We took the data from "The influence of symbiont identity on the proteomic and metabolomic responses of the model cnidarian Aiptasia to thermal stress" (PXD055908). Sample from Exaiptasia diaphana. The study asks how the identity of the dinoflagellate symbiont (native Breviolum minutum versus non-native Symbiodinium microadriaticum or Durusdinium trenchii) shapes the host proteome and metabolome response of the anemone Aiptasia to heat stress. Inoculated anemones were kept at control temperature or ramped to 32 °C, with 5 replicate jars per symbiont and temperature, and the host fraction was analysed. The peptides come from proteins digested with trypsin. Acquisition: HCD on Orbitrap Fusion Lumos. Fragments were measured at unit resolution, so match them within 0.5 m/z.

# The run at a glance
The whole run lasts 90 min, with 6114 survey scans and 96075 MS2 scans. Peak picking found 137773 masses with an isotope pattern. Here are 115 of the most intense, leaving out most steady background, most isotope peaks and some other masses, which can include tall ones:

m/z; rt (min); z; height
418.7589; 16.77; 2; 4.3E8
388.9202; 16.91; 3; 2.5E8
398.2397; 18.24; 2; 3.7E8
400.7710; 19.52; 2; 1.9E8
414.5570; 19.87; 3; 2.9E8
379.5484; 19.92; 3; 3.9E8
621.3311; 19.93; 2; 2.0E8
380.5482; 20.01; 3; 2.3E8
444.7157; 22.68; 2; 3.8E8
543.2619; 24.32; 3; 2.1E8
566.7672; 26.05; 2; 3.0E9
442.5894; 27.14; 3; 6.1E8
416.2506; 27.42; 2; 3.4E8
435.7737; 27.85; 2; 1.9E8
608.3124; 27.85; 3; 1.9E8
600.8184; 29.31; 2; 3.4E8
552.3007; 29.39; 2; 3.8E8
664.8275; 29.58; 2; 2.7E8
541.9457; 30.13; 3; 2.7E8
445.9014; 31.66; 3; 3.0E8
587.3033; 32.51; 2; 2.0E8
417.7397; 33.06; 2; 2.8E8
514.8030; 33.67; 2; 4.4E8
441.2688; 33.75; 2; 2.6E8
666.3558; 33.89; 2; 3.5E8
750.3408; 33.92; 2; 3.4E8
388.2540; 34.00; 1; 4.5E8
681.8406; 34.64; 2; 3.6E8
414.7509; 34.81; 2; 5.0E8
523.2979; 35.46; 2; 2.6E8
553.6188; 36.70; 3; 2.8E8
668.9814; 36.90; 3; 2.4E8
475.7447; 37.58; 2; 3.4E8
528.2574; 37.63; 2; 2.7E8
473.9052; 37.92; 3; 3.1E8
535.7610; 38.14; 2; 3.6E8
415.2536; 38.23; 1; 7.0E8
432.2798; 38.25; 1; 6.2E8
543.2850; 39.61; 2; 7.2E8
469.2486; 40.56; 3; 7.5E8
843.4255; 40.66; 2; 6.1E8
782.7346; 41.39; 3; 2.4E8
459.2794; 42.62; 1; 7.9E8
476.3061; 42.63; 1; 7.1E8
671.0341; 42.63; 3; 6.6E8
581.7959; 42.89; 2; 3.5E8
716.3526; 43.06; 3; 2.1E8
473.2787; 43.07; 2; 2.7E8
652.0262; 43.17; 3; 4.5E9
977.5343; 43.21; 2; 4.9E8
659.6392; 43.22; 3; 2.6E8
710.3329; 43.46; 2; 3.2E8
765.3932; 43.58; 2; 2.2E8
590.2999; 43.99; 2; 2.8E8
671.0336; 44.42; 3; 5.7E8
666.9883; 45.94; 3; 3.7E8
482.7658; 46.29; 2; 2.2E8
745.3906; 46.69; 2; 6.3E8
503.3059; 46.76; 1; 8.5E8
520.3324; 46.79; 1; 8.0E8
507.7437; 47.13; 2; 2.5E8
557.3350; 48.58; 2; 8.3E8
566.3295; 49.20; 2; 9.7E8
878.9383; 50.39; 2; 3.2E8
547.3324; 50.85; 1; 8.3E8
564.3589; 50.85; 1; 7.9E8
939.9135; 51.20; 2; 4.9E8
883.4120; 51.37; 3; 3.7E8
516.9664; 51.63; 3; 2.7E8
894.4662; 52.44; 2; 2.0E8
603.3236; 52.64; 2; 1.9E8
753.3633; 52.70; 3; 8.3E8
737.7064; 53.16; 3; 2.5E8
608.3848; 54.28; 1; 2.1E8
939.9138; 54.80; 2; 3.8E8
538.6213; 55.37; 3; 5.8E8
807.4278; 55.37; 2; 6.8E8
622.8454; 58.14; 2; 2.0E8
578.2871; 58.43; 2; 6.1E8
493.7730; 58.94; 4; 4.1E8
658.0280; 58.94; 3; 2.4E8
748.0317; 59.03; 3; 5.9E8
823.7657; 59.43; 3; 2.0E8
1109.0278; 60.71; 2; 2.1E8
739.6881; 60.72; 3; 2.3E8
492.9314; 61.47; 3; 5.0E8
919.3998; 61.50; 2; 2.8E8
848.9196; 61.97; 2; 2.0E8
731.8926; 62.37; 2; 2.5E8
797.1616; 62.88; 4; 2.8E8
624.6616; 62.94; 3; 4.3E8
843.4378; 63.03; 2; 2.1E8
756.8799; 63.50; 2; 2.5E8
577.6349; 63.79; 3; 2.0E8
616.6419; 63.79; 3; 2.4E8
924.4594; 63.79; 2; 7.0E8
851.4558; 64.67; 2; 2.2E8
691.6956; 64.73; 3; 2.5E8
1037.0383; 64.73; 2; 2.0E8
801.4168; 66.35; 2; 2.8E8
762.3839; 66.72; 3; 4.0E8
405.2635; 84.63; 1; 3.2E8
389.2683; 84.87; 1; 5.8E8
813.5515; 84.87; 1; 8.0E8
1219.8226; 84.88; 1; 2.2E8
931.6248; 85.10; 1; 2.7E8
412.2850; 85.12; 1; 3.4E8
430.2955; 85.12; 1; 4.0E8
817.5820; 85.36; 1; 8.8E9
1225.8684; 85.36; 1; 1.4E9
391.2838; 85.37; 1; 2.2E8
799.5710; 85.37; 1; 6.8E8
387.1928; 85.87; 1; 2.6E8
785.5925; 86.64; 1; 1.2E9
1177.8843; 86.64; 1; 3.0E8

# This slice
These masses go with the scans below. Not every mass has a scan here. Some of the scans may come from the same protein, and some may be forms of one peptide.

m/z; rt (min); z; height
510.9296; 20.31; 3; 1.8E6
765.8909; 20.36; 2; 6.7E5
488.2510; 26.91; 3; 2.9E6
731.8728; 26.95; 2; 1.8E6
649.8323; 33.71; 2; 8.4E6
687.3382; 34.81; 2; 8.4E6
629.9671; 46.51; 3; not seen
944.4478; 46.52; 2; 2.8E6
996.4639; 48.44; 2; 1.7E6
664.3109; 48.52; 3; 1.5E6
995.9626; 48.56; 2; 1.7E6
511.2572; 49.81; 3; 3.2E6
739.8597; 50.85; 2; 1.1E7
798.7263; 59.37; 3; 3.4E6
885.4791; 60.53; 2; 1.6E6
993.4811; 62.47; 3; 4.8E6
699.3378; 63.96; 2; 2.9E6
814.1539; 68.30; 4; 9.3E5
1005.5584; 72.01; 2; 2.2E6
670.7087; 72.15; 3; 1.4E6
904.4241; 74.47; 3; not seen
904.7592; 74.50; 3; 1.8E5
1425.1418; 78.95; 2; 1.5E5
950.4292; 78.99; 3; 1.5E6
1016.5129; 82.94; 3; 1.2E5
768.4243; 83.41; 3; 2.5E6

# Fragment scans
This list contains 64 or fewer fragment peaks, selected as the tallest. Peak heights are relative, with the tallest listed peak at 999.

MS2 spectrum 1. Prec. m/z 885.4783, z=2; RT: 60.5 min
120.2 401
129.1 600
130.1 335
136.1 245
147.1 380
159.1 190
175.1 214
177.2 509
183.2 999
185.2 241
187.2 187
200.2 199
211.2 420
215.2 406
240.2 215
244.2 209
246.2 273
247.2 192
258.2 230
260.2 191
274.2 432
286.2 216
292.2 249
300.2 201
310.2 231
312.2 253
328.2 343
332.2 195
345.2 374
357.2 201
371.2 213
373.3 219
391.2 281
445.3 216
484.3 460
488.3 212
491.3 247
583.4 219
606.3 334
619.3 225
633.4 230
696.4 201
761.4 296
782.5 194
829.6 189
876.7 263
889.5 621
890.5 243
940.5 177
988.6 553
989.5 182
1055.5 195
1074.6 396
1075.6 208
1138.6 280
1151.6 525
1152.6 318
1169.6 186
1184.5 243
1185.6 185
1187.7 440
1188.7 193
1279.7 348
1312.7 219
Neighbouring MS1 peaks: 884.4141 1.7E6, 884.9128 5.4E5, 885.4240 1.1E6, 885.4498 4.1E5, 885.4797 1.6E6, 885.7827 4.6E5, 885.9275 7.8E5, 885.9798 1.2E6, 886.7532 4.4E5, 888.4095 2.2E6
Rank 1: PITGDVLSEEQLIEVK, 99%
Fragment annotation: 147.1 (y_1), 246.2 (y_2), 488.3 (y_4), 1074.6 (y_9), 1187.7 (y_10), 211.2 (b_2), 312.2 (b_3), 484.3 (b_5), 583.4 (b_6), 696.4 (b_7), 1169.6 (b_11), 129.1 (y_1-H2O), 357.2 (y_3-H2O), 1151.6 (b_11-H2O), 183.2 (a_2), 876.7 (p-H2O++), 1075.6 (y_9 isotope), 1152.6 (b_11-H2O isotope), 1188.7 (y_10 isotope)

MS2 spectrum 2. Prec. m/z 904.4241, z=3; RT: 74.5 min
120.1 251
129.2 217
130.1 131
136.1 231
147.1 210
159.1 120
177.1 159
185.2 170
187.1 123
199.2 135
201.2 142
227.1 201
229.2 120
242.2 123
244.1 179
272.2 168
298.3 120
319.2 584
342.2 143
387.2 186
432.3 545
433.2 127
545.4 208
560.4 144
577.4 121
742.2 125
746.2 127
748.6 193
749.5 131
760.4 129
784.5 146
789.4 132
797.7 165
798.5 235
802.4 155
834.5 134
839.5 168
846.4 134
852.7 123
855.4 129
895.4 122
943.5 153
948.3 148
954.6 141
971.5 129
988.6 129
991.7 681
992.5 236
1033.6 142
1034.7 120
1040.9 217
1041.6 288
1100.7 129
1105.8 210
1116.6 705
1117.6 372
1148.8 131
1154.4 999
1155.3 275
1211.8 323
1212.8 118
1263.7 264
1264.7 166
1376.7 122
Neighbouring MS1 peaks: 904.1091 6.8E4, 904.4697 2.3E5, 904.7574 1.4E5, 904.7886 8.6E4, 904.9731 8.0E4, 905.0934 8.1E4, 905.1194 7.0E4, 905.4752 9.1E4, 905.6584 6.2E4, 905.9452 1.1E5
Rank 1: EC[Carbamidomethyl]DPEVSEVLRDAGAEDYVALFAR, 90%
Fragment annotation: 577.4 (y_5), 839.5 (y_7), 954.6 (y_8), 948.3 (y_17++), 991.7 (y_18++), 1105.8 (y_20++), 229.2 (y_2-NH3), 560.4 (y_5-NH3), 272.2 (b_2-H2O), 387.2 (b_3-H2O), 789.4 (a_7), 1154.4 (y_21++ or y_10), 1211.8 (y_22++ or y_11), 120.1 (F immonium), 136.1 (Y immonium)

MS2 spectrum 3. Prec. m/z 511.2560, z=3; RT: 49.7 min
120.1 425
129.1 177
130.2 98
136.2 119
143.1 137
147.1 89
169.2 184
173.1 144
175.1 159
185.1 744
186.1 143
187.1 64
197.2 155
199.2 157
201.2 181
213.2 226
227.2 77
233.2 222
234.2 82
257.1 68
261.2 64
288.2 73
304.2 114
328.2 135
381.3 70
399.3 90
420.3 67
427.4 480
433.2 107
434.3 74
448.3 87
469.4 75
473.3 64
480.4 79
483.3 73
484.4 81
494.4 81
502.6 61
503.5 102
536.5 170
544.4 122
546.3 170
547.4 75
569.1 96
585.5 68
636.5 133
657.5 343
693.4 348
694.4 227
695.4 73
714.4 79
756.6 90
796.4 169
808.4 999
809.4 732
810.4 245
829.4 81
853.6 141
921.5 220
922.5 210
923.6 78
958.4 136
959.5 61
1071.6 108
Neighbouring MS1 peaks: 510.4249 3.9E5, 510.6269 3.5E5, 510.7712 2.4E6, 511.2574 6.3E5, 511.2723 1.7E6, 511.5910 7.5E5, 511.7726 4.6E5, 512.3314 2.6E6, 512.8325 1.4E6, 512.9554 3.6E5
Rank 1: FLSLLEDEHC[Carbamidomethyl]LR, 90%
Fragment annotation: 175.1 (y_1), 288.2 (y_2), 448.3 (y_3), 585.5 (y_4), 714.4 (y_5), 829.4 (y_6), 958.4 (y_7), 1071.6 (y_8), 536.5 (y_8++), 636.5 (y_10++), 261.2 (b_2), 233.2 (a_2), 546.3 (a_5), 120.1 (F immonium), 959.5 (y_7 isotope)

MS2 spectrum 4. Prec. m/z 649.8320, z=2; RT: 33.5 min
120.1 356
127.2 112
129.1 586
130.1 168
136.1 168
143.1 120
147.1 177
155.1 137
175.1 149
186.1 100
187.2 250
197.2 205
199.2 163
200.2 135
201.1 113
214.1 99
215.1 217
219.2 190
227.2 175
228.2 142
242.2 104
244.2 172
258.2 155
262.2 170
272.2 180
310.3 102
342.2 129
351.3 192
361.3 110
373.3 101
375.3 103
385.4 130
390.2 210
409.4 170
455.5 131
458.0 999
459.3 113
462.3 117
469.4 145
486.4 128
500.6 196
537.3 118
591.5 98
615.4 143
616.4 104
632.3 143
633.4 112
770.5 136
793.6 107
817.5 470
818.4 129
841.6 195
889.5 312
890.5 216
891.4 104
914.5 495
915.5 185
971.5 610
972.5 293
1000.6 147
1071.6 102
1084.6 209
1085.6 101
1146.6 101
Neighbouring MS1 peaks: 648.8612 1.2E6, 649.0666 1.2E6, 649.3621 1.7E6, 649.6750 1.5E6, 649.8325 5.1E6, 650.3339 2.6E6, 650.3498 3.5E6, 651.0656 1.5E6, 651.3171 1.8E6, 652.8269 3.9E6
Rank 1: LTLGPPEEAESR, 99%
Fragment annotation: 175.1 (y_1), 262.2 (y_2), 462.3 (y_4), 817.5 (y_7), 409.4 (y_7++), 914.5 (y_8), 458.0 (y_8++), 971.5 (y_9), 486.4 (y_9++), 1084.6 (y_10), 215.1 (b_2), 385.4 (b_4), 244.2 (y_2-H2O), 373.3 (y_3-H2O), 197.2 (b_2-H2O), 310.3 (b_3-H2O), 187.2 (a_2), 818.4 (y_7 isotope), 915.5 (y_8 isotope), 972.5 (y_9 isotope), 1085.6 (y_10 isotope)

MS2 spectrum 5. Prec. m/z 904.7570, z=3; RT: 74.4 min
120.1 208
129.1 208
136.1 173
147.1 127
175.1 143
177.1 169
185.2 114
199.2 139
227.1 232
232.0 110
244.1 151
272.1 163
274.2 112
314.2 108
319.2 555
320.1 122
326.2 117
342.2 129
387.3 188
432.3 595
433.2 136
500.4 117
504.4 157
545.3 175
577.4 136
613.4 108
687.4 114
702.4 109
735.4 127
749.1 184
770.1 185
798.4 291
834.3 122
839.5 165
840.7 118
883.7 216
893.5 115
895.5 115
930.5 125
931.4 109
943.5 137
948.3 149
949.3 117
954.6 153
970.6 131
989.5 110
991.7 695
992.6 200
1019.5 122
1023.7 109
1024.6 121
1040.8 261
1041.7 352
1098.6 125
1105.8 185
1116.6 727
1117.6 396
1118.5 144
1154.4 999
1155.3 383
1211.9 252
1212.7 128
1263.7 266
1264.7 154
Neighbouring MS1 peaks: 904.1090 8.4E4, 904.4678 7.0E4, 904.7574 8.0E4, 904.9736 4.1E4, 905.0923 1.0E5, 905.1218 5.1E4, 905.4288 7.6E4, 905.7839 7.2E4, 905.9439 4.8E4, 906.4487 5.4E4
Rank 1: EC[Carbamidomethyl]DPEVSEVLRDAGAEDYVALFAR picked at isotope +1, 99%
Fragment annotation: 175.1 (y_1), 577.4 (y_5), 839.5 (y_7), 954.6 (y_8), 834.3 (y_15++), 883.7 (y_16++), 948.3 (y_17++), 991.7 (y_18++), 1105.8 (y_20++), 272.1 (b_2-H2O), 1154.4 (y_10 or y_21++), 1211.9 (y_22++ or y_11), 120.1 (F immonium), 136.1 (Y immonium)

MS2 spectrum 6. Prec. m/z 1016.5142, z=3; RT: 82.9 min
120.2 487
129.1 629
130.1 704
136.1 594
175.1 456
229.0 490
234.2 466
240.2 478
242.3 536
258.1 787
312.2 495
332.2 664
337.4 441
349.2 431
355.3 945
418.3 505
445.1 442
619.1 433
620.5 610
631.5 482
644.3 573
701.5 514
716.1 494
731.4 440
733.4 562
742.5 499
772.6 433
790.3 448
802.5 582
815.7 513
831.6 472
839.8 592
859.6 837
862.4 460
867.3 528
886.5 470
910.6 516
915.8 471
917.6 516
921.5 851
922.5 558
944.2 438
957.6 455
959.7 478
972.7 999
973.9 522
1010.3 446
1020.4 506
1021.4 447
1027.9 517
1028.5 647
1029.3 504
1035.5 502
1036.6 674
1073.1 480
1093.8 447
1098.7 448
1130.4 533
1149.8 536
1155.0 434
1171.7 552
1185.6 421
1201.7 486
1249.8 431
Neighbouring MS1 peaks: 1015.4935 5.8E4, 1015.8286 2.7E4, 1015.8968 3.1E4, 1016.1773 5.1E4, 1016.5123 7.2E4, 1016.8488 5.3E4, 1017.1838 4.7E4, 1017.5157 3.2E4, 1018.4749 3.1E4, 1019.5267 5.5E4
Rank 1: TSSAAMEALIQLISEENSHITSLSLADSK picked at isotope +1, 99%
Fragment annotation: 234.2 (y_2), 349.2 (y_3), 620.5 (y_6), 733.4 (y_7), 921.5 (y_9), 1171.7 (y_11), 859.6 (y_16++), 915.8 (y_17++), 972.7 (y_18++), 1036.6 (y_19++), 1149.8 (y_21++), 1185.6 (y_22++), 1249.8 (y_23++), 418.3 (b_5), 862.4 (b_9), 129.1 (y_1-H2O), 1010.3 (p-H2O+++), 922.5 (y_9 isotope)

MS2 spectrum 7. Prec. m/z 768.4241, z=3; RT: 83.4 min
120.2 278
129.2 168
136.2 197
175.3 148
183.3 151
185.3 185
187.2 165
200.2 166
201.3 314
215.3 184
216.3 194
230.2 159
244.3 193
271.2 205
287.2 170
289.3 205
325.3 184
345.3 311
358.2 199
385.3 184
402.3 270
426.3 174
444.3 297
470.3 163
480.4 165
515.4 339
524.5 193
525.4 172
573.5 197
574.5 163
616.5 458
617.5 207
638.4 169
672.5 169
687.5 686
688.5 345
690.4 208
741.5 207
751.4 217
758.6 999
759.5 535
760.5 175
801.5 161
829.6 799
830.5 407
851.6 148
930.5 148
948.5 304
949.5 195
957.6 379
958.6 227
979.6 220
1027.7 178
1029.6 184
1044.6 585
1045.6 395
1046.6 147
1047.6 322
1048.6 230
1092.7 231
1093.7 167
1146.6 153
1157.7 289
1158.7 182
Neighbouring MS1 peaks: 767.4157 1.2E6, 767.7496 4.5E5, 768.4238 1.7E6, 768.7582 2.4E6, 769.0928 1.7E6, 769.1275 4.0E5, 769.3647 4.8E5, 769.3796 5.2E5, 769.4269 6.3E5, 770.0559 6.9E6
Rank 1: ITQTFVEEVVLSQAAATILNR, 99%
Fragment annotation: 175.3 (y_1), 289.3 (y_2), 402.3 (y_3), 515.4 (y_4), 616.5 (y_5), 687.5 (y_6), 758.6 (y_7), 829.6 (y_8), 957.6 (y_9), 1044.6 (y_10), 1157.7 (y_11), 215.3 (b_2), 444.3 (b_4), 690.4 (b_6), 948.5 (b_8), 1047.6 (b_9), 1146.6 (b_10), 271.2 (y_2-H2O), 385.3 (y_3-NH3), 741.5 (y_7-NH3), 325.3 (b_3-H2O), 426.3 (b_4-H2O), 801.5 (b_7-H2O), 1029.6 (b_9-H2O), 187.2 (a_2), 930.5 (y_17++ or b_8-H2O), 120.2 (F immonium), 617.5 (y_5 isotope), 688.5 (y_6 isotope), 759.5 (y_7 isotope), 830.5 (y_8 isotope), 949.5 (b_8 isotope), 958.6 (y_9 isotope), 1045.6 (y_10 isotope), 1048.6 (b_9 isotope), 1158.7 (y_11 isotope)

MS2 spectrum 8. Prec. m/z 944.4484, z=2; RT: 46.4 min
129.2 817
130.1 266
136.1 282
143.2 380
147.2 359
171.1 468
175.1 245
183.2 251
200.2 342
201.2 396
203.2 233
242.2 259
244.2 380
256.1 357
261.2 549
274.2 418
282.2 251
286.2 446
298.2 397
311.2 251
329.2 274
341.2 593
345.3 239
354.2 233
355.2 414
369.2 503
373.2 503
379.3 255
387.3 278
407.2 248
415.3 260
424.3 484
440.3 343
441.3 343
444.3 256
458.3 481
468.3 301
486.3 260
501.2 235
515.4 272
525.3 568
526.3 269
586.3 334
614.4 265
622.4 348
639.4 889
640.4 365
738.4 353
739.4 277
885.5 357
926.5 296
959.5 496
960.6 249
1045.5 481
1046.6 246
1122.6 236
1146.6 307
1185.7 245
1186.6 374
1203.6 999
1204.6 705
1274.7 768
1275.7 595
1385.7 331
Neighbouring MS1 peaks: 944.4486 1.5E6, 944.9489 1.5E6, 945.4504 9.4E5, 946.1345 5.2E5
Rank 1: VADSLQAGTC[Carbamidomethyl]FVNTYNK, 99%
Fragment annotation: 147.2 (y_1), 261.2 (y_2), 424.3 (y_3), 525.3 (y_4), 639.4 (y_5), 738.4 (y_6), 885.5 (y_7), 1045.5 (y_8), 1146.6 (y_9), 1203.6 (y_10), 1274.7 (y_11), 171.1 (b_2), 286.2 (b_3), 373.2 (b_4), 486.3 (b_5), 614.4 (b_6), 129.2 (y_1-H2O), 407.2 (y_3-NH3), 1185.7 (y_10-H2O), 355.2 (b_4-H2O), 468.3 (b_5-H2O), 143.2 (a_2), 345.3 (a_4), 458.3 (a_5), 1122.6 (a_11), 136.1 (Y immonium), 526.3 (y_4 isotope), 640.4 (y_5 isotope), 1046.6 (y_8 isotope), 1204.6 (y_10 isotope), 1275.7 (y_11 isotope)

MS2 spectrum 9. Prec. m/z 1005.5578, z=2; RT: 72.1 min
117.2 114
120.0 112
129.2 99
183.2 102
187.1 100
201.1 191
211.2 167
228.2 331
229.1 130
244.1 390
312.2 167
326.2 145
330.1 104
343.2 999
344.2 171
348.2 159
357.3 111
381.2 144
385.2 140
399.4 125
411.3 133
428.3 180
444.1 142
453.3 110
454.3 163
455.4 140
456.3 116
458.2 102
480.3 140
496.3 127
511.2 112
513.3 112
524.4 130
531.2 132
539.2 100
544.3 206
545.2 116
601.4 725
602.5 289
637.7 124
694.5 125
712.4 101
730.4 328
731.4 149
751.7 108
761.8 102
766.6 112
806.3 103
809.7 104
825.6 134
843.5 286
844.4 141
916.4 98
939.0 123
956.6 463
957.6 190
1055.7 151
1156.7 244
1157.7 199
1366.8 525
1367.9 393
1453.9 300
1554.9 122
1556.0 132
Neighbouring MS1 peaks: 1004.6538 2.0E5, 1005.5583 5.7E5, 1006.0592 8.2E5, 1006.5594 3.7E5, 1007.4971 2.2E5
Rank 1: VQDITSPITVLLEGPVGSGK, 99%
Fragment annotation: 348.2 (y_4), 544.3 (y_6), 601.4 (y_7), 730.4 (y_8), 843.5 (y_9), 956.6 (y_10), 1055.7 (y_11), 1156.7 (y_12), 1366.8 (y_14), 1453.9 (y_15), 1554.9 (y_16), 228.2 (b_2), 343.2 (b_3), 456.3 (b_4), 129.2 (y_1-H2O), 187.1 (y_2-NH3), 712.4 (y_8-H2O), 211.2 (b_2-NH3), 326.2 (b_3-NH3), 539.2 (b_5-H2O), 428.3 (a_4), 602.5 (y_7 isotope), 731.4 (y_8 isotope), 844.4 (y_9 isotope), 957.6 (y_10 isotope), 1157.7 (y_12 isotope), 1367.9 (y_14 isotope), 1556.0 (y_16 isotope)

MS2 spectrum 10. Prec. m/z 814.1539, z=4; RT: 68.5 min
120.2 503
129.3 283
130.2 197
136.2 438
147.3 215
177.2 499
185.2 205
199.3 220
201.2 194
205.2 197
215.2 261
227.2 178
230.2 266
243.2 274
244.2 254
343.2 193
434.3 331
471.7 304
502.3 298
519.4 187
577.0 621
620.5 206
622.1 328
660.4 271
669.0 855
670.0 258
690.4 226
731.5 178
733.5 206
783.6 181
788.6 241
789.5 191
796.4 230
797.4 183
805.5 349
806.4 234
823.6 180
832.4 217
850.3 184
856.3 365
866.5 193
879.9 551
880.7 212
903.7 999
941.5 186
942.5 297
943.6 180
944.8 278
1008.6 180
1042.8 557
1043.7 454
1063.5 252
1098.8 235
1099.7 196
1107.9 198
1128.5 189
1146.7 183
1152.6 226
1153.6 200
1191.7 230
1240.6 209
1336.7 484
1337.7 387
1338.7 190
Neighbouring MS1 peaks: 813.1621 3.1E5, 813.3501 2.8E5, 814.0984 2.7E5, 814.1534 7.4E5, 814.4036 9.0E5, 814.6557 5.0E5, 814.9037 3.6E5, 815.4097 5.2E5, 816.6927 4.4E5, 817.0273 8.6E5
Rank 1: GFNDIAAALESNHTLYSIPSPLHDAAQC[Carbamidomethyl]LK, 90%
Fragment annotation: 147.3 (y_1), 690.4 (y_6), 805.5 (y_7), 942.5 (y_8), 471.7 (y_8++), 1152.6 (y_10), 577.0 (y_10++), 620.5 (y_11++), 1336.7 (y_12), 669.0 (y_12++), 832.4 (y_22+++), 879.9 (y_24+++), 205.2 (b_2), 434.3 (b_4), 243.2 (y_2-NH3), 1042.8 (b_20-H2O++), 177.2 (a_2), 120.2 (F immonium), 136.2 (Y immonium), 806.4 (y_7 isotope), 943.6 (y_8 isotope), 1153.6 (y_10 isotope), 1337.7 (y_12 isotope)

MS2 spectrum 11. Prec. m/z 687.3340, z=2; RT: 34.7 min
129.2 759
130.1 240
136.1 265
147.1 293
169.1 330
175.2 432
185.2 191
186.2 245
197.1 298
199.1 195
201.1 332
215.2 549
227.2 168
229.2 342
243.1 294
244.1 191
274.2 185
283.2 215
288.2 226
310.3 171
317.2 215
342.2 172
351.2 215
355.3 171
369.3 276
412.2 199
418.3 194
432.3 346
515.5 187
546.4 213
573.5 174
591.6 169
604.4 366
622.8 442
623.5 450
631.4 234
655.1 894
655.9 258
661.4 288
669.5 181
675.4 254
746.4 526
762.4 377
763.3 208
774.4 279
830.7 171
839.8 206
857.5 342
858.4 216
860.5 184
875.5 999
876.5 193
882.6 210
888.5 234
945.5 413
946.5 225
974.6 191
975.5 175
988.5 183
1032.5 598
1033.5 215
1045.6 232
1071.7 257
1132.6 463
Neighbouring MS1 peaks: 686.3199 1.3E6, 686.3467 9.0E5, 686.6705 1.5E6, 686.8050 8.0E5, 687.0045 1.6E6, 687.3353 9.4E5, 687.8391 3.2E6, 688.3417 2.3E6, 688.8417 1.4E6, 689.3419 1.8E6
Rank 1: LDISGNGIGDEGAR, 99%
Fragment annotation: 175.2 (y_1), 432.3 (y_4), 604.4 (y_6), 774.4 (y_8), 888.5 (y_9), 945.5 (y_10), 1032.5 (y_11), 573.5 (y_12++), 229.2 (b_2), 342.2 (b_3), 1071.7 (b_11), 201.1 (a_2), 946.5 (y_10 isotope), 1033.5 (y_11 isotope)

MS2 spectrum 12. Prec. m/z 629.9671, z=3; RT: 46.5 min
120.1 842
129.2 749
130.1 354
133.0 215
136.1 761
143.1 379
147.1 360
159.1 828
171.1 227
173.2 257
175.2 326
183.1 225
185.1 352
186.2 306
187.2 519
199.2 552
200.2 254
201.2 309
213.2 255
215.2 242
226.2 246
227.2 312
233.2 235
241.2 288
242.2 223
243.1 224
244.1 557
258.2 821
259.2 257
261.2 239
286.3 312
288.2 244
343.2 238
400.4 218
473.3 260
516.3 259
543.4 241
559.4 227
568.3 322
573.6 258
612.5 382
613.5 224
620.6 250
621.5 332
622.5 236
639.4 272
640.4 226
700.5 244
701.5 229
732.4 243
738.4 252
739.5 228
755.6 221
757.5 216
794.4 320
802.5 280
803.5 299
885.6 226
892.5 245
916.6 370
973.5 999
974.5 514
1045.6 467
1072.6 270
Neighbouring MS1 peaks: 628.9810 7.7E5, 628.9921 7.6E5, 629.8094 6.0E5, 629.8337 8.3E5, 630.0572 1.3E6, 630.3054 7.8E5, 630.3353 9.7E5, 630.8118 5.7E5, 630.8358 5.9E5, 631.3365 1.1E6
The same neutral mass as scan 8, in a different charge state and at about the same time. Shared peaks include scan 8's b_2, b_3, y_1, y_2, y_5, y_6, y_7 and y_8.
Rank 1: VADSLQAGTC[Carbamidomethyl]FVNTYNK, 99%
Fragment annotation: 147.1 (y_1), 261.2 (y_2), 639.4 (y_5), 738.4 (y_6), 885.6 (y_7), 1045.6 (y_8), 171.1 (b_2), 286.3 (b_3), 129.2 (y_1-H2O), 243.1 (y_2-H2O), 143.1 (a_2), 258.2 (a_3), 120.1 (F immonium), 136.1 (Y immonium)

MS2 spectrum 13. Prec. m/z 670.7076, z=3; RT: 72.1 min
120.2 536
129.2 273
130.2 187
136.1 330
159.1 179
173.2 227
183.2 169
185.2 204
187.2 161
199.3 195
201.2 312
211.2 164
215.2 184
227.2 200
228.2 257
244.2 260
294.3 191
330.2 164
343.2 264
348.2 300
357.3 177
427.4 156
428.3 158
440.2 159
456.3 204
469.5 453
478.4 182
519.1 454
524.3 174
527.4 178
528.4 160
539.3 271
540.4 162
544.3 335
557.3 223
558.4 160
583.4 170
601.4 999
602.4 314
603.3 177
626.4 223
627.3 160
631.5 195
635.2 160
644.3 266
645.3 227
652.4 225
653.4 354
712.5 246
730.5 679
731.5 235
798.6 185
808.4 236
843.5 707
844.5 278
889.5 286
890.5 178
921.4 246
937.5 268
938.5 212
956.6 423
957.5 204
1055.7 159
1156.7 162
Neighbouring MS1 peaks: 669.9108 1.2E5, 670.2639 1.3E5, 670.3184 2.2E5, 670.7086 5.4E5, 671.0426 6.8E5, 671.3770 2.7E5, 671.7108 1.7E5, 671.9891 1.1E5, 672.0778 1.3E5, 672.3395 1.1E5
Same neutral mass as scan 9, in a different charge state and at about the same time. Recurring here: scan 9's y_4, y_6, y_7, y_8, y_9, y_10, y_11 and y_12.
Rank 1: VQDITSPITVLLEGPVGSGK, 99%
Fragment annotation: 348.2 (y_4), 544.3 (y_6), 601.4 (y_7), 730.5 (y_8), 843.5 (y_9), 956.6 (y_10), 1055.7 (y_11), 1156.7 (y_12), 228.2 (b_2), 343.2 (b_3), 456.3 (b_4), 557.3 (b_5), 644.3 (b_6), 187.2 (y_2-NH3), 330.2 (y_4-H2O), 583.4 (y_7-H2O), 211.2 (b_2-NH3), 539.3 (b_5-H2O), 937.5 (b_9-H2O), 519.1 (b_10-H2O++), 626.4 (b_6-H2O or y_13-H2O++), 602.4 (y_7 isotope), 731.5 (y_8 isotope), 844.5 (y_9 isotope), 957.5 (y_10 isotope)

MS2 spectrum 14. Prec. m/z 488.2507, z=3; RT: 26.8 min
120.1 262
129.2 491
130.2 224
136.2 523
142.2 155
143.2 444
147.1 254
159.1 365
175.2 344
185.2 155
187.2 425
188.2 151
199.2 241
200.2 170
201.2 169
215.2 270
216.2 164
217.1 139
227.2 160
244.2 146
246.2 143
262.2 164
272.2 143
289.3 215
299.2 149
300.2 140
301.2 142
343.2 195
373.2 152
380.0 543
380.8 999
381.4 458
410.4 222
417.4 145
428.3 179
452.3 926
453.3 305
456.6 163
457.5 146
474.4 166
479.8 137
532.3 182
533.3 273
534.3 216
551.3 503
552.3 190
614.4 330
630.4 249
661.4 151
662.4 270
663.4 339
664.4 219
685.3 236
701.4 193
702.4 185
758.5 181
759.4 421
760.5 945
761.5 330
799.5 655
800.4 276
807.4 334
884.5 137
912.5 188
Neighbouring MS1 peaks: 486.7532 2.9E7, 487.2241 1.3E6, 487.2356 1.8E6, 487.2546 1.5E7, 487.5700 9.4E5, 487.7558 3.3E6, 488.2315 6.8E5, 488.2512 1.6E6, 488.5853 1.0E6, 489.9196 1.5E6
Rank 1: RGVDEGANLVYGGR, 99%
Fragment annotation: 175.2 (y_1), 289.3 (y_3), 452.3 (y_4), 551.3 (y_5), 428.3 (b_4), 614.4 (b_6), 685.3 (b_7), 343.2 (b_7++), 799.5 (b_8), 912.5 (b_9), 272.2 (y_3-NH3), 533.3 (y_5-H2O), 129.2 (a_1), 136.2 (Y immonium), 453.3 (y_4 isotope), 552.3 (y_5 isotope), 800.4 (b_8 isotope)

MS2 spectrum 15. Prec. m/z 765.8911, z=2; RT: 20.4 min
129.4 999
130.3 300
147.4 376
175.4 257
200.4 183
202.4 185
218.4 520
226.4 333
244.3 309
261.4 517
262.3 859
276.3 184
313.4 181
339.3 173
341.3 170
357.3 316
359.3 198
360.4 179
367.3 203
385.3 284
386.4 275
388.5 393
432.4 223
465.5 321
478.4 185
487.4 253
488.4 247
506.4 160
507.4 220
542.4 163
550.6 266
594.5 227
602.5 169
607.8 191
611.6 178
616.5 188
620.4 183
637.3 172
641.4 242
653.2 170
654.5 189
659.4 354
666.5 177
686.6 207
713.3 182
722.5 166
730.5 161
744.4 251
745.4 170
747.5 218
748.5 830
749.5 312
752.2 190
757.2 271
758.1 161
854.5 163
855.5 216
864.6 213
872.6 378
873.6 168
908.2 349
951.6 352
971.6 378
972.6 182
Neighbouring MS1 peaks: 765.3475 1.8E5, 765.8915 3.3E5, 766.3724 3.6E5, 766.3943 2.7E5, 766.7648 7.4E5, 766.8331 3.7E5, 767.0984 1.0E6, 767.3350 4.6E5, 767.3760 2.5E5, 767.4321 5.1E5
Rank 1: SNDDKVQQEVGIAK, 99%
Fragment annotation: 147.4 (y_1), 218.4 (y_2), 388.5 (y_4), 487.4 (y_5), 616.5 (y_6), 744.4 (y_7), 872.6 (y_8), 971.6 (y_9), 550.6 (y_10++), 722.5 (y_13++), 202.4 (b_2), 432.4 (b_4), 659.4 (b_6), 313.4 (y_3-H2O), 542.4 (b_5-H2O), 641.4 (b_6-H2O), 757.2 (p-H2O++), 873.6 (y_8 isotope), 972.6 (y_9 isotope)

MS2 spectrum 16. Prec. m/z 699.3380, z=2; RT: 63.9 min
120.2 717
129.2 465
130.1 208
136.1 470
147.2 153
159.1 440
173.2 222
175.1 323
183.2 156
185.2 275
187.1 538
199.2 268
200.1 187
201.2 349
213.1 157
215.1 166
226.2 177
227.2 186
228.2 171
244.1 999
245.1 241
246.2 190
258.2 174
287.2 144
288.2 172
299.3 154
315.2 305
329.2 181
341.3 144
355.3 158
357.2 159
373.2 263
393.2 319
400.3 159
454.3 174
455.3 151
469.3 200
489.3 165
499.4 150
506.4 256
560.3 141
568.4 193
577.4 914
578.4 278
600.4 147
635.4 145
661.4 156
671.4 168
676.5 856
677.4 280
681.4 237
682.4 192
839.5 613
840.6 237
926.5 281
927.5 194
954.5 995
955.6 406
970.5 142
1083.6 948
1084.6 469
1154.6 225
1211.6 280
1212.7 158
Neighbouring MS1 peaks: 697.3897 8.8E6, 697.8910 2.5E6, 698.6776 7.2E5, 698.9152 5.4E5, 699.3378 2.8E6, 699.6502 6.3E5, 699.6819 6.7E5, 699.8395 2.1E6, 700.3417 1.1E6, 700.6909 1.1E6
Relative to scan 2, the neutral mass is about 1313.59 Da lighter. The peaks in common include that scan's y_5, y_7 and y_8.
Rank 1: DAGAEDYVALFAR, 99%
Fragment annotation: 175.1 (y_1), 246.2 (y_2), 393.2 (y_3), 506.4 (y_4), 577.4 (y_5), 676.5 (y_6), 839.5 (y_7), 954.5 (y_8), 1083.6 (y_9), 1154.6 (y_10), 1211.6 (y_11), 187.1 (b_2), 244.1 (b_3), 315.2 (b_4), 489.3 (y_4-NH3), 226.2 (b_3-H2O), 159.1 (a_2), 287.2 (a_4), 120.2 (F immonium), 136.1 (Y immonium), 578.4 (y_5 isotope), 677.4 (y_6 isotope), 840.6 (y_7 isotope), 955.6 (y_8 isotope), 1084.6 (y_9 isotope), 1212.7 (y_11 isotope)

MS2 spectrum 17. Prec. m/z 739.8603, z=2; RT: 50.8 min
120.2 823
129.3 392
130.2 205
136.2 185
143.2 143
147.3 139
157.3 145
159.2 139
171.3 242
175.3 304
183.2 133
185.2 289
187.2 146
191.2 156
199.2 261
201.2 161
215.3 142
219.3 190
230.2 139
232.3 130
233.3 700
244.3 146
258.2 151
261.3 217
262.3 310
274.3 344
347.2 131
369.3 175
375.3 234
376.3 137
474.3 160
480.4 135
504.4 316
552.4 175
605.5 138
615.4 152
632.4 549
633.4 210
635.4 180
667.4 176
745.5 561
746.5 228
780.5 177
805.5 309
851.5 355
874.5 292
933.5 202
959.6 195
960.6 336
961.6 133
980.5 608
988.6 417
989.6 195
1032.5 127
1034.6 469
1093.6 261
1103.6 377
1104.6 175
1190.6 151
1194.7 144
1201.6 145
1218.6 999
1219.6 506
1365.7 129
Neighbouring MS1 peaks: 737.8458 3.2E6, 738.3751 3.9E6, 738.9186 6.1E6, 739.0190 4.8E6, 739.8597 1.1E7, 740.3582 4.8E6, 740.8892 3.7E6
Rank 1: LFDDNEIQEISR, 99%
Fragment annotation: 175.3 (y_1), 262.3 (y_2), 375.3 (y_3), 504.4 (y_4), 632.4 (y_5), 745.5 (y_6), 874.5 (y_7), 988.6 (y_8), 1103.6 (y_9), 552.4 (y_9++), 1218.6 (y_10), 1365.7 (y_11), 261.3 (b_2), 376.3 (b_3), 605.5 (b_5), 157.3 (y_1-H2O), 244.3 (y_2-H2O), 615.4 (y_5-NH3), 1201.6 (y_10-NH3), 474.3 (b_4-NH3), 233.3 (a_2), 120.2 (F immonium), 633.4 (y_5 isotope), 746.5 (y_6 isotope), 989.6 (y_8 isotope), 1219.6 (y_10 isotope)

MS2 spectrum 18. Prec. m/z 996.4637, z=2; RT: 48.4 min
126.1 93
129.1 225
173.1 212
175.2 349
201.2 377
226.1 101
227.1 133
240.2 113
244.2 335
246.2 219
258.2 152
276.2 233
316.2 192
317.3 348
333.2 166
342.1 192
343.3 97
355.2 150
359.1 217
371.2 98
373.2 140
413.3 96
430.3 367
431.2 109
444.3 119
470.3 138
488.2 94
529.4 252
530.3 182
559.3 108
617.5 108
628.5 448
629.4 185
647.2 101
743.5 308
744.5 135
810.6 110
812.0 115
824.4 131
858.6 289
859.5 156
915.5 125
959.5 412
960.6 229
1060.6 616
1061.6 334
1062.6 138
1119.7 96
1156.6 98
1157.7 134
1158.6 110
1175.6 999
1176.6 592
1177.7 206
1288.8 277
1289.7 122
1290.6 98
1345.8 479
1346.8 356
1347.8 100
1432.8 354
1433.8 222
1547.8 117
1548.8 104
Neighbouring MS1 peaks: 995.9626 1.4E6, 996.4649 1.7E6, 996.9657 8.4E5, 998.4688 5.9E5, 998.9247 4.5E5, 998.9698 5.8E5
Rank 1: AEDQDSGLDTTDDVVLAAR picked at isotope +1, 99%
Fragment annotation: 175.2 (y_1), 246.2 (y_2), 317.3 (y_3), 430.3 (y_4), 529.4 (y_5), 628.5 (y_6), 743.5 (y_7), 858.6 (y_8), 959.5 (y_9), 1060.6 (y_10), 1175.6 (y_11), 1288.8 (y_12), 1345.8 (y_13), 1432.8 (y_14), 1547.8 (y_15), 201.2 (b_2), 316.2 (b_3), 444.3 (b_4), 559.3 (b_5), 413.3 (y_4-NH3), 1157.7 (y_11-H2O), 173.1 (a_2), 431.2 (y_4 isotope), 744.5 (y_7 isotope), 859.5 (y_8 isotope), 1061.6 (y_10 isotope), 1176.6 (y_11 isotope), 1289.7 (y_12 isotope), 1346.8 (y_13 isotope), 1433.8 (y_14 isotope), 1548.8 (y_15 isotope)

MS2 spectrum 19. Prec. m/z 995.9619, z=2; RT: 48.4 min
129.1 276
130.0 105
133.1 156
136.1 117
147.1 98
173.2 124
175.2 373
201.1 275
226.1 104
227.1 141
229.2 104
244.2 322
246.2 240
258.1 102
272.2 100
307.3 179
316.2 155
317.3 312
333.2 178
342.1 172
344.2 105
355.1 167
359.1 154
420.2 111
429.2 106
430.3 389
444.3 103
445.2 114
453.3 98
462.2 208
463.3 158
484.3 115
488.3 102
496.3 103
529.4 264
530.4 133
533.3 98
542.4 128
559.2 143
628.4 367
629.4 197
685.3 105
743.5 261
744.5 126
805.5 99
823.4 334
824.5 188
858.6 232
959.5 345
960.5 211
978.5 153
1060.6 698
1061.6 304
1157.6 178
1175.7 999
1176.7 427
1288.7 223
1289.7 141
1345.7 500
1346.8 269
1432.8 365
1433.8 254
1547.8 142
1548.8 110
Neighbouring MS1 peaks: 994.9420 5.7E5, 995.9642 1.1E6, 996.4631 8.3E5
Rank 1: AEDQDSGLDTTDDVVLAAR, 99%
Fragment annotation: 175.2 (y_1), 246.2 (y_2), 317.3 (y_3), 430.3 (y_4), 529.4 (y_5), 628.4 (y_6), 743.5 (y_7), 858.6 (y_8), 959.5 (y_9), 1060.6 (y_10), 1175.7 (y_11), 1288.7 (y_12), 1345.7 (y_13), 1432.8 (y_14), 1547.8 (y_15), 201.1 (b_2), 316.2 (b_3), 444.3 (b_4), 559.2 (b_5), 229.2 (y_2-NH3), 1157.6 (y_11-H2O), 542.4 (b_5-NH3), 685.3 (b_7-H2O), 173.2 (a_2), 629.4 (y_6 isotope), 744.5 (y_7 isotope), 1061.6 (y_10 isotope), 1176.7 (y_11 isotope), 1289.7 (y_12 isotope), 1346.8 (y_13 isotope), 1433.8 (y_14 isotope), 1548.8 (y_15 isotope)

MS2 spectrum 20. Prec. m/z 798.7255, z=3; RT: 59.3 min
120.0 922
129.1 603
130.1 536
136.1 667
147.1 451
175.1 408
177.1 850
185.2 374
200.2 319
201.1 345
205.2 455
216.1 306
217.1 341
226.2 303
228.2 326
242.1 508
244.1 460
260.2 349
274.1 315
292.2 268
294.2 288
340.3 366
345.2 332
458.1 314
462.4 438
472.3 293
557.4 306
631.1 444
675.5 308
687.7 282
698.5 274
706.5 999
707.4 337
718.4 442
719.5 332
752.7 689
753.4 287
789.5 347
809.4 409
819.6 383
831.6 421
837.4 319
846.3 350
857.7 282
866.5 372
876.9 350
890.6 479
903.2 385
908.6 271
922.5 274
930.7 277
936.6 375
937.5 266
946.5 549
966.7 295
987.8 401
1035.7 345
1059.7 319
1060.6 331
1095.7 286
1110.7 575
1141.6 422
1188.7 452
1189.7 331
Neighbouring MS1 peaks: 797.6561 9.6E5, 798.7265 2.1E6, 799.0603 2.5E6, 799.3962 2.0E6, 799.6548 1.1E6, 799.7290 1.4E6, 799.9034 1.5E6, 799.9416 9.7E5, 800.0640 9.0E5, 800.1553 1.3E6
Rank 1: GFSENENLTDVELDISKNELK, 99%
Fragment annotation: 147.1 (y_1), 260.2 (y_2), 718.4 (y_6), 831.6 (y_7), 946.5 (y_8), 1059.7 (y_9), 1188.7 (y_10), 752.7 (y_13++), 809.4 (y_14++), 930.7 (y_16++), 987.8 (y_17++), 1095.7 (y_19++), 205.2 (b_2), 292.2 (b_3), 129.1 (y_1-H2O), 177.1 (a_2), 120.0 (F immonium), 1189.7 (y_10 isotope)

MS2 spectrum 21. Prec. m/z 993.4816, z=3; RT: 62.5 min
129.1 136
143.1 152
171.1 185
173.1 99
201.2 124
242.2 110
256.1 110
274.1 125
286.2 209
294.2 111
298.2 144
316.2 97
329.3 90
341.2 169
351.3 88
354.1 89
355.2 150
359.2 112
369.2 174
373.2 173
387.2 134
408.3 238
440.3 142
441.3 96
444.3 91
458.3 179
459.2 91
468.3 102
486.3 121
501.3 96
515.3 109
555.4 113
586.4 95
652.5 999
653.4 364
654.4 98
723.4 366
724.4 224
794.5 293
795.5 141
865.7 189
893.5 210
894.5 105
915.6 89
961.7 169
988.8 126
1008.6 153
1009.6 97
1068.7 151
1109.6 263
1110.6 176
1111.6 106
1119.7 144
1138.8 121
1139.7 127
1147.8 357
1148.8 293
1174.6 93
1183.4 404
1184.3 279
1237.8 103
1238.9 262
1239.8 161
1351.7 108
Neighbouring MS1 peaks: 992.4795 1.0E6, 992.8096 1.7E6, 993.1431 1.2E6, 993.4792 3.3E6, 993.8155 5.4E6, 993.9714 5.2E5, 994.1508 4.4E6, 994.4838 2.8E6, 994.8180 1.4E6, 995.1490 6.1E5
Against scan 8, this peptide measures about 1090.54 Da heavier. Recurring here: that scan's b_2, b_3, b_4 and b_5. Moved by the same mass: that scan's y_1 to 1237.8 (y_12 here), y_2 to 1351.7 (y_13 here).
Rank 1: VADSLQAGTC[Carbamidomethyl]FVNTYNKTDVAAPFGGFK, 99%
Fragment annotation: 294.2 (y_2), 351.3 (y_3), 408.3 (y_4), 555.4 (y_5), 652.5 (y_6), 723.4 (y_7), 794.5 (y_8), 893.5 (y_9), 1008.6 (y_10), 1109.6 (y_11), 1237.8 (y_12), 1351.7 (y_13), 865.7 (y_16++), 988.8 (y_18++), 1068.7 (y_19++), 1147.8 (y_21++), 1183.4 (y_22++), 171.1 (b_2), 286.2 (b_3), 373.2 (b_4), 486.3 (b_5), 129.1 (y_1-H2O), 355.2 (b_4-H2O), 468.3 (b_5-H2O), 143.1 (a_2), 458.3 (a_5), 586.4 (a_6), 653.4 (y_6 isotope), 795.5 (y_8 isotope), 894.5 (y_9 isotope), 1009.6 (y_10 isotope), 1110.6 (y_11 isotope)

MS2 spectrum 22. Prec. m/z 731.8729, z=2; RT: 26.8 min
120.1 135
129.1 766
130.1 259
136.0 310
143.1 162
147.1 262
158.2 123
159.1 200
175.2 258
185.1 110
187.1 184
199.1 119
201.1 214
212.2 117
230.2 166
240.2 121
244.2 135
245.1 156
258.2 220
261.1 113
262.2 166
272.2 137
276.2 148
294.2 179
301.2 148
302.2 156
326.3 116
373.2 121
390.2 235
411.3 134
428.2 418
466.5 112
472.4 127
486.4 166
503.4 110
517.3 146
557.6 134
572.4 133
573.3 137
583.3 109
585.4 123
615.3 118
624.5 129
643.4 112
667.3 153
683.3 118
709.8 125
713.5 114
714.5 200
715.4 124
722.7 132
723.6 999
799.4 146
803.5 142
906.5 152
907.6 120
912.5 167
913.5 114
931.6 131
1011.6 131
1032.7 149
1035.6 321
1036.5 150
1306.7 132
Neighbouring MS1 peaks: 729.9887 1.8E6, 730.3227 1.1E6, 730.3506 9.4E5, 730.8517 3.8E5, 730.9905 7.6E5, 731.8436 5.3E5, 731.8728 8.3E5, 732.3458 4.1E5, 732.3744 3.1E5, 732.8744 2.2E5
The same neutral mass as scan 14, in a different charge state and at about the same time. Shared peaks include that scan's b_4, b_8, b_9 and y_1.
Rank 1: RGVDEGANLVYGGR, 99%
Fragment annotation: 175.2 (y_1), 906.5 (y_9), 1035.6 (y_10), 1306.7 (y_13), 428.2 (b_4), 799.4 (b_8), 912.5 (b_9), 1011.6 (b_10), 158.2 (y_1-NH3), 272.2 (y_3-NH3), 411.3 (b_4-NH3), 667.3 (b_7-H2O), 129.1 (a_1), 136.0 (Y immonium), 913.5 (b_9 isotope), 1036.5 (y_10 isotope)

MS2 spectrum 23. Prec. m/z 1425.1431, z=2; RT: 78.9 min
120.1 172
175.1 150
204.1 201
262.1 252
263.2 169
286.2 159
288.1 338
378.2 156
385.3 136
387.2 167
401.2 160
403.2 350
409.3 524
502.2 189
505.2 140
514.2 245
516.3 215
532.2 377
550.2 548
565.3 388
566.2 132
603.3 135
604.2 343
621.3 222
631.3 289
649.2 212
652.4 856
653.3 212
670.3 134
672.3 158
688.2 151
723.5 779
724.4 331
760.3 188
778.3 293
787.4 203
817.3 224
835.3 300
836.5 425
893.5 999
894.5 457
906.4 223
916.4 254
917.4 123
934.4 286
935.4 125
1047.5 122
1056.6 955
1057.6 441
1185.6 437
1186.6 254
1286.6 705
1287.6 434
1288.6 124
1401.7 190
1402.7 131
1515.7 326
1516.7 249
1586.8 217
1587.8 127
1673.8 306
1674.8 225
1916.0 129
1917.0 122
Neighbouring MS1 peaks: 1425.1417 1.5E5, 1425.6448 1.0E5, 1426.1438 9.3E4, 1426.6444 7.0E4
Rank 1: FDDGDVEGVLESANDTEYGLASGVFSR, 99%
Fragment annotation: 175.1 (y_1), 262.1 (y_2), 409.3 (y_3), 565.3 (y_5), 652.4 (y_6), 723.5 (y_7), 836.5 (y_8), 893.5 (y_9), 1056.6 (y_10), 1185.6 (y_11), 1286.6 (y_12), 1401.7 (y_13), 1515.7 (y_14), 1586.8 (y_15), 1673.8 (y_16), 1916.0 (y_18), 263.2 (b_2), 378.2 (b_3), 550.2 (b_5), 649.2 (b_6), 778.3 (b_7), 835.3 (b_8), 934.4 (b_9), 1047.5 (b_10), 532.2 (b_5-H2O), 631.3 (b_6-H2O), 760.3 (b_7-H2O), 817.3 (b_8-H2O), 916.4 (b_9-H2O), 621.3 (a_6), 906.4 (a_9), 566.2 (y_5 isotope), 653.3 (y_6 isotope), 724.4 (y_7 isotope), 894.5 (y_9 isotope), 917.4 (b_9-H2O isotope), 935.4 (b_9 isotope), 1057.6 (y_10 isotope), 1186.6 (y_11 isotope), 1287.6 (y_12 isotope), 1402.7 (y_13 isotope), 1516.7 (y_14 isotope), 1587.8 (y_15 isotope), 1674.8 (y_16 isotope), 1917.0 (y_18 isotope)

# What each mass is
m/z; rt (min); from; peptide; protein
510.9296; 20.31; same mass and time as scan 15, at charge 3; SNDDKVQQEVGIAK; F-actin-uncapping protein LRRC16A-like (A0A913XXH1)
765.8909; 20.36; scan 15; SNDDKVQQEVGIAK; F-actin-uncapping protein LRRC16A-like (A0A913XXH1)
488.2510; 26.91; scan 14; RGVDEGANLVYGGR; 10-formyltetrahydrofolate dehydrogenase (A0A913XFX0)
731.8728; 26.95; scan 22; RGVDEGANLVYGGR; 10-formyltetrahydrofolate dehydrogenase (A0A913XFX0)
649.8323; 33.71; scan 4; LTLGPPEEAESR; F-actin-uncapping protein LRRC16A-like (A0A913XXH1)
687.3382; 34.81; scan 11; LDISGNGIGDEGAR; F-actin-uncapping protein LRRC16A-like (A0A913XXH1)
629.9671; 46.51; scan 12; VADSLQAGTC[Carbamidomethyl]FVNTYNK; 10-formyltetrahydrofolate dehydrogenase (A0A913XFX0)
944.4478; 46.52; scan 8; VADSLQAGTC[Carbamidomethyl]FVNTYNK; 10-formyltetrahydrofolate dehydrogenase (A0A913XFX0)
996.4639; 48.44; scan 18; AEDQDSGLDTTDDVVLAAR picked at isotope +1; F-actin-uncapping protein LRRC16A-like (A0A913XXH1)
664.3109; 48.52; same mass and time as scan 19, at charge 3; AEDQDSGLDTTDDVVLAAR; F-actin-uncapping protein LRRC16A-like (A0A913XXH1)
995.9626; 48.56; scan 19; AEDQDSGLDTTDDVVLAAR; F-actin-uncapping protein LRRC16A-like (A0A913XXH1)
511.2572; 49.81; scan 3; FLSLLEDEHC[Carbamidomethyl]LR; Vesicle-fusing ATPase (A0A913X8W8)
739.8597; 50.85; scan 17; LFDDNEIQEISR; Vesicle-fusing ATPase (A0A913X8W8)
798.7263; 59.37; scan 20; GFSENENLTDVELDISKNELK; F-actin-uncapping protein LRRC16A-like (A0A913XXH1)
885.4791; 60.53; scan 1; PITGDVLSEEQLIEVK; Pre-mRNA-processing factor 19 (A0A913WV18)
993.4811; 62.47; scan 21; VADSLQAGTC[Carbamidomethyl]FVNTYNKTDVAAPFGGFK; 10-formyltetrahydrofolate dehydrogenase (A0A913XFX0)
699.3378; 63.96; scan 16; DAGAEDYVALFAR; E3 ubiquitin-protein ligase LRSAM1-like (A0A913XHX7)
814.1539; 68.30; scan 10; GFNDIAAALESNHTLYSIPSPLHDAAQC[Carbamidomethyl]LK; F-actin-uncapping protein LRRC16A-like (A0A913XXH1)
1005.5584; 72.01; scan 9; VQDITSPITVLLEGPVGSGK; Vesicle-fusing ATPase (A0A913X8W8)
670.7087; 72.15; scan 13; VQDITSPITVLLEGPVGSGK; Vesicle-fusing ATPase (A0A913X8W8)
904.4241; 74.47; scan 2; EC[Carbamidomethyl]DPEVSEVLRDAGAEDYVALFAR; E3 ubiquitin-protein ligase LRSAM1-like (A0A913XHX7)
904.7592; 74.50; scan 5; EC[Carbamidomethyl]DPEVSEVLRDAGAEDYVALFAR picked at isotope +1; E3 ubiquitin-protein ligase LRSAM1-like (A0A913XHX7)
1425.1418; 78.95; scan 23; FDDGDVEGVLESANDTEYGLASGVFSR; 10-formyltetrahydrofolate dehydrogenase (A0A913XFX0)
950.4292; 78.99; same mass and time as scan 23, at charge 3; FDDGDVEGVLESANDTEYGLASGVFSR; 10-formyltetrahydrofolate dehydrogenase (A0A913XFX0)
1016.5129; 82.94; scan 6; TSSAAMEALIQLISEENSHITSLSLADSK picked at isotope +1; F-actin-uncapping protein LRRC16A-like (A0A913XXH1)
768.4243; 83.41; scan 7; ITQTFVEEVVLSQAAATILNR; F-actin-uncapping protein LRRC16A-like (A0A913XXH1)

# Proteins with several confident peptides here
- Scans 2, 5 and 16: 2 peptides of E3 ubiquitin-protein ligase LRSAM1-like (A0A913XHX7). These scans cover residues 559-582 of its 737 residues.
- Scans 3, 9, 13 and 17: 3 peptides of Vesicle-fusing ATPase (A0A913X8W8). These scans cover residues 530-549, 685-696 and 729-740 of its 756 residues.
- Scans 4, 6, 7, 10, 11, 15, 18, 19 and 20: 8 peptides of F-actin-uncapping protein LRRC16A-like (A0A913XXH1). These scans cover residues 129-140, 464-484, 541-569, 590-603, 629-658, 723-736, 818-838 and 883-901 of its 1652 residues.
- Scans 8, 12, 14, 21, 22 and 23: 4 peptides of 10-formyltetrahydrofolate dehydrogenase (A0A913XFX0). These scans cover residues 788-801, 840-866 and 874-901 of its 927 residues.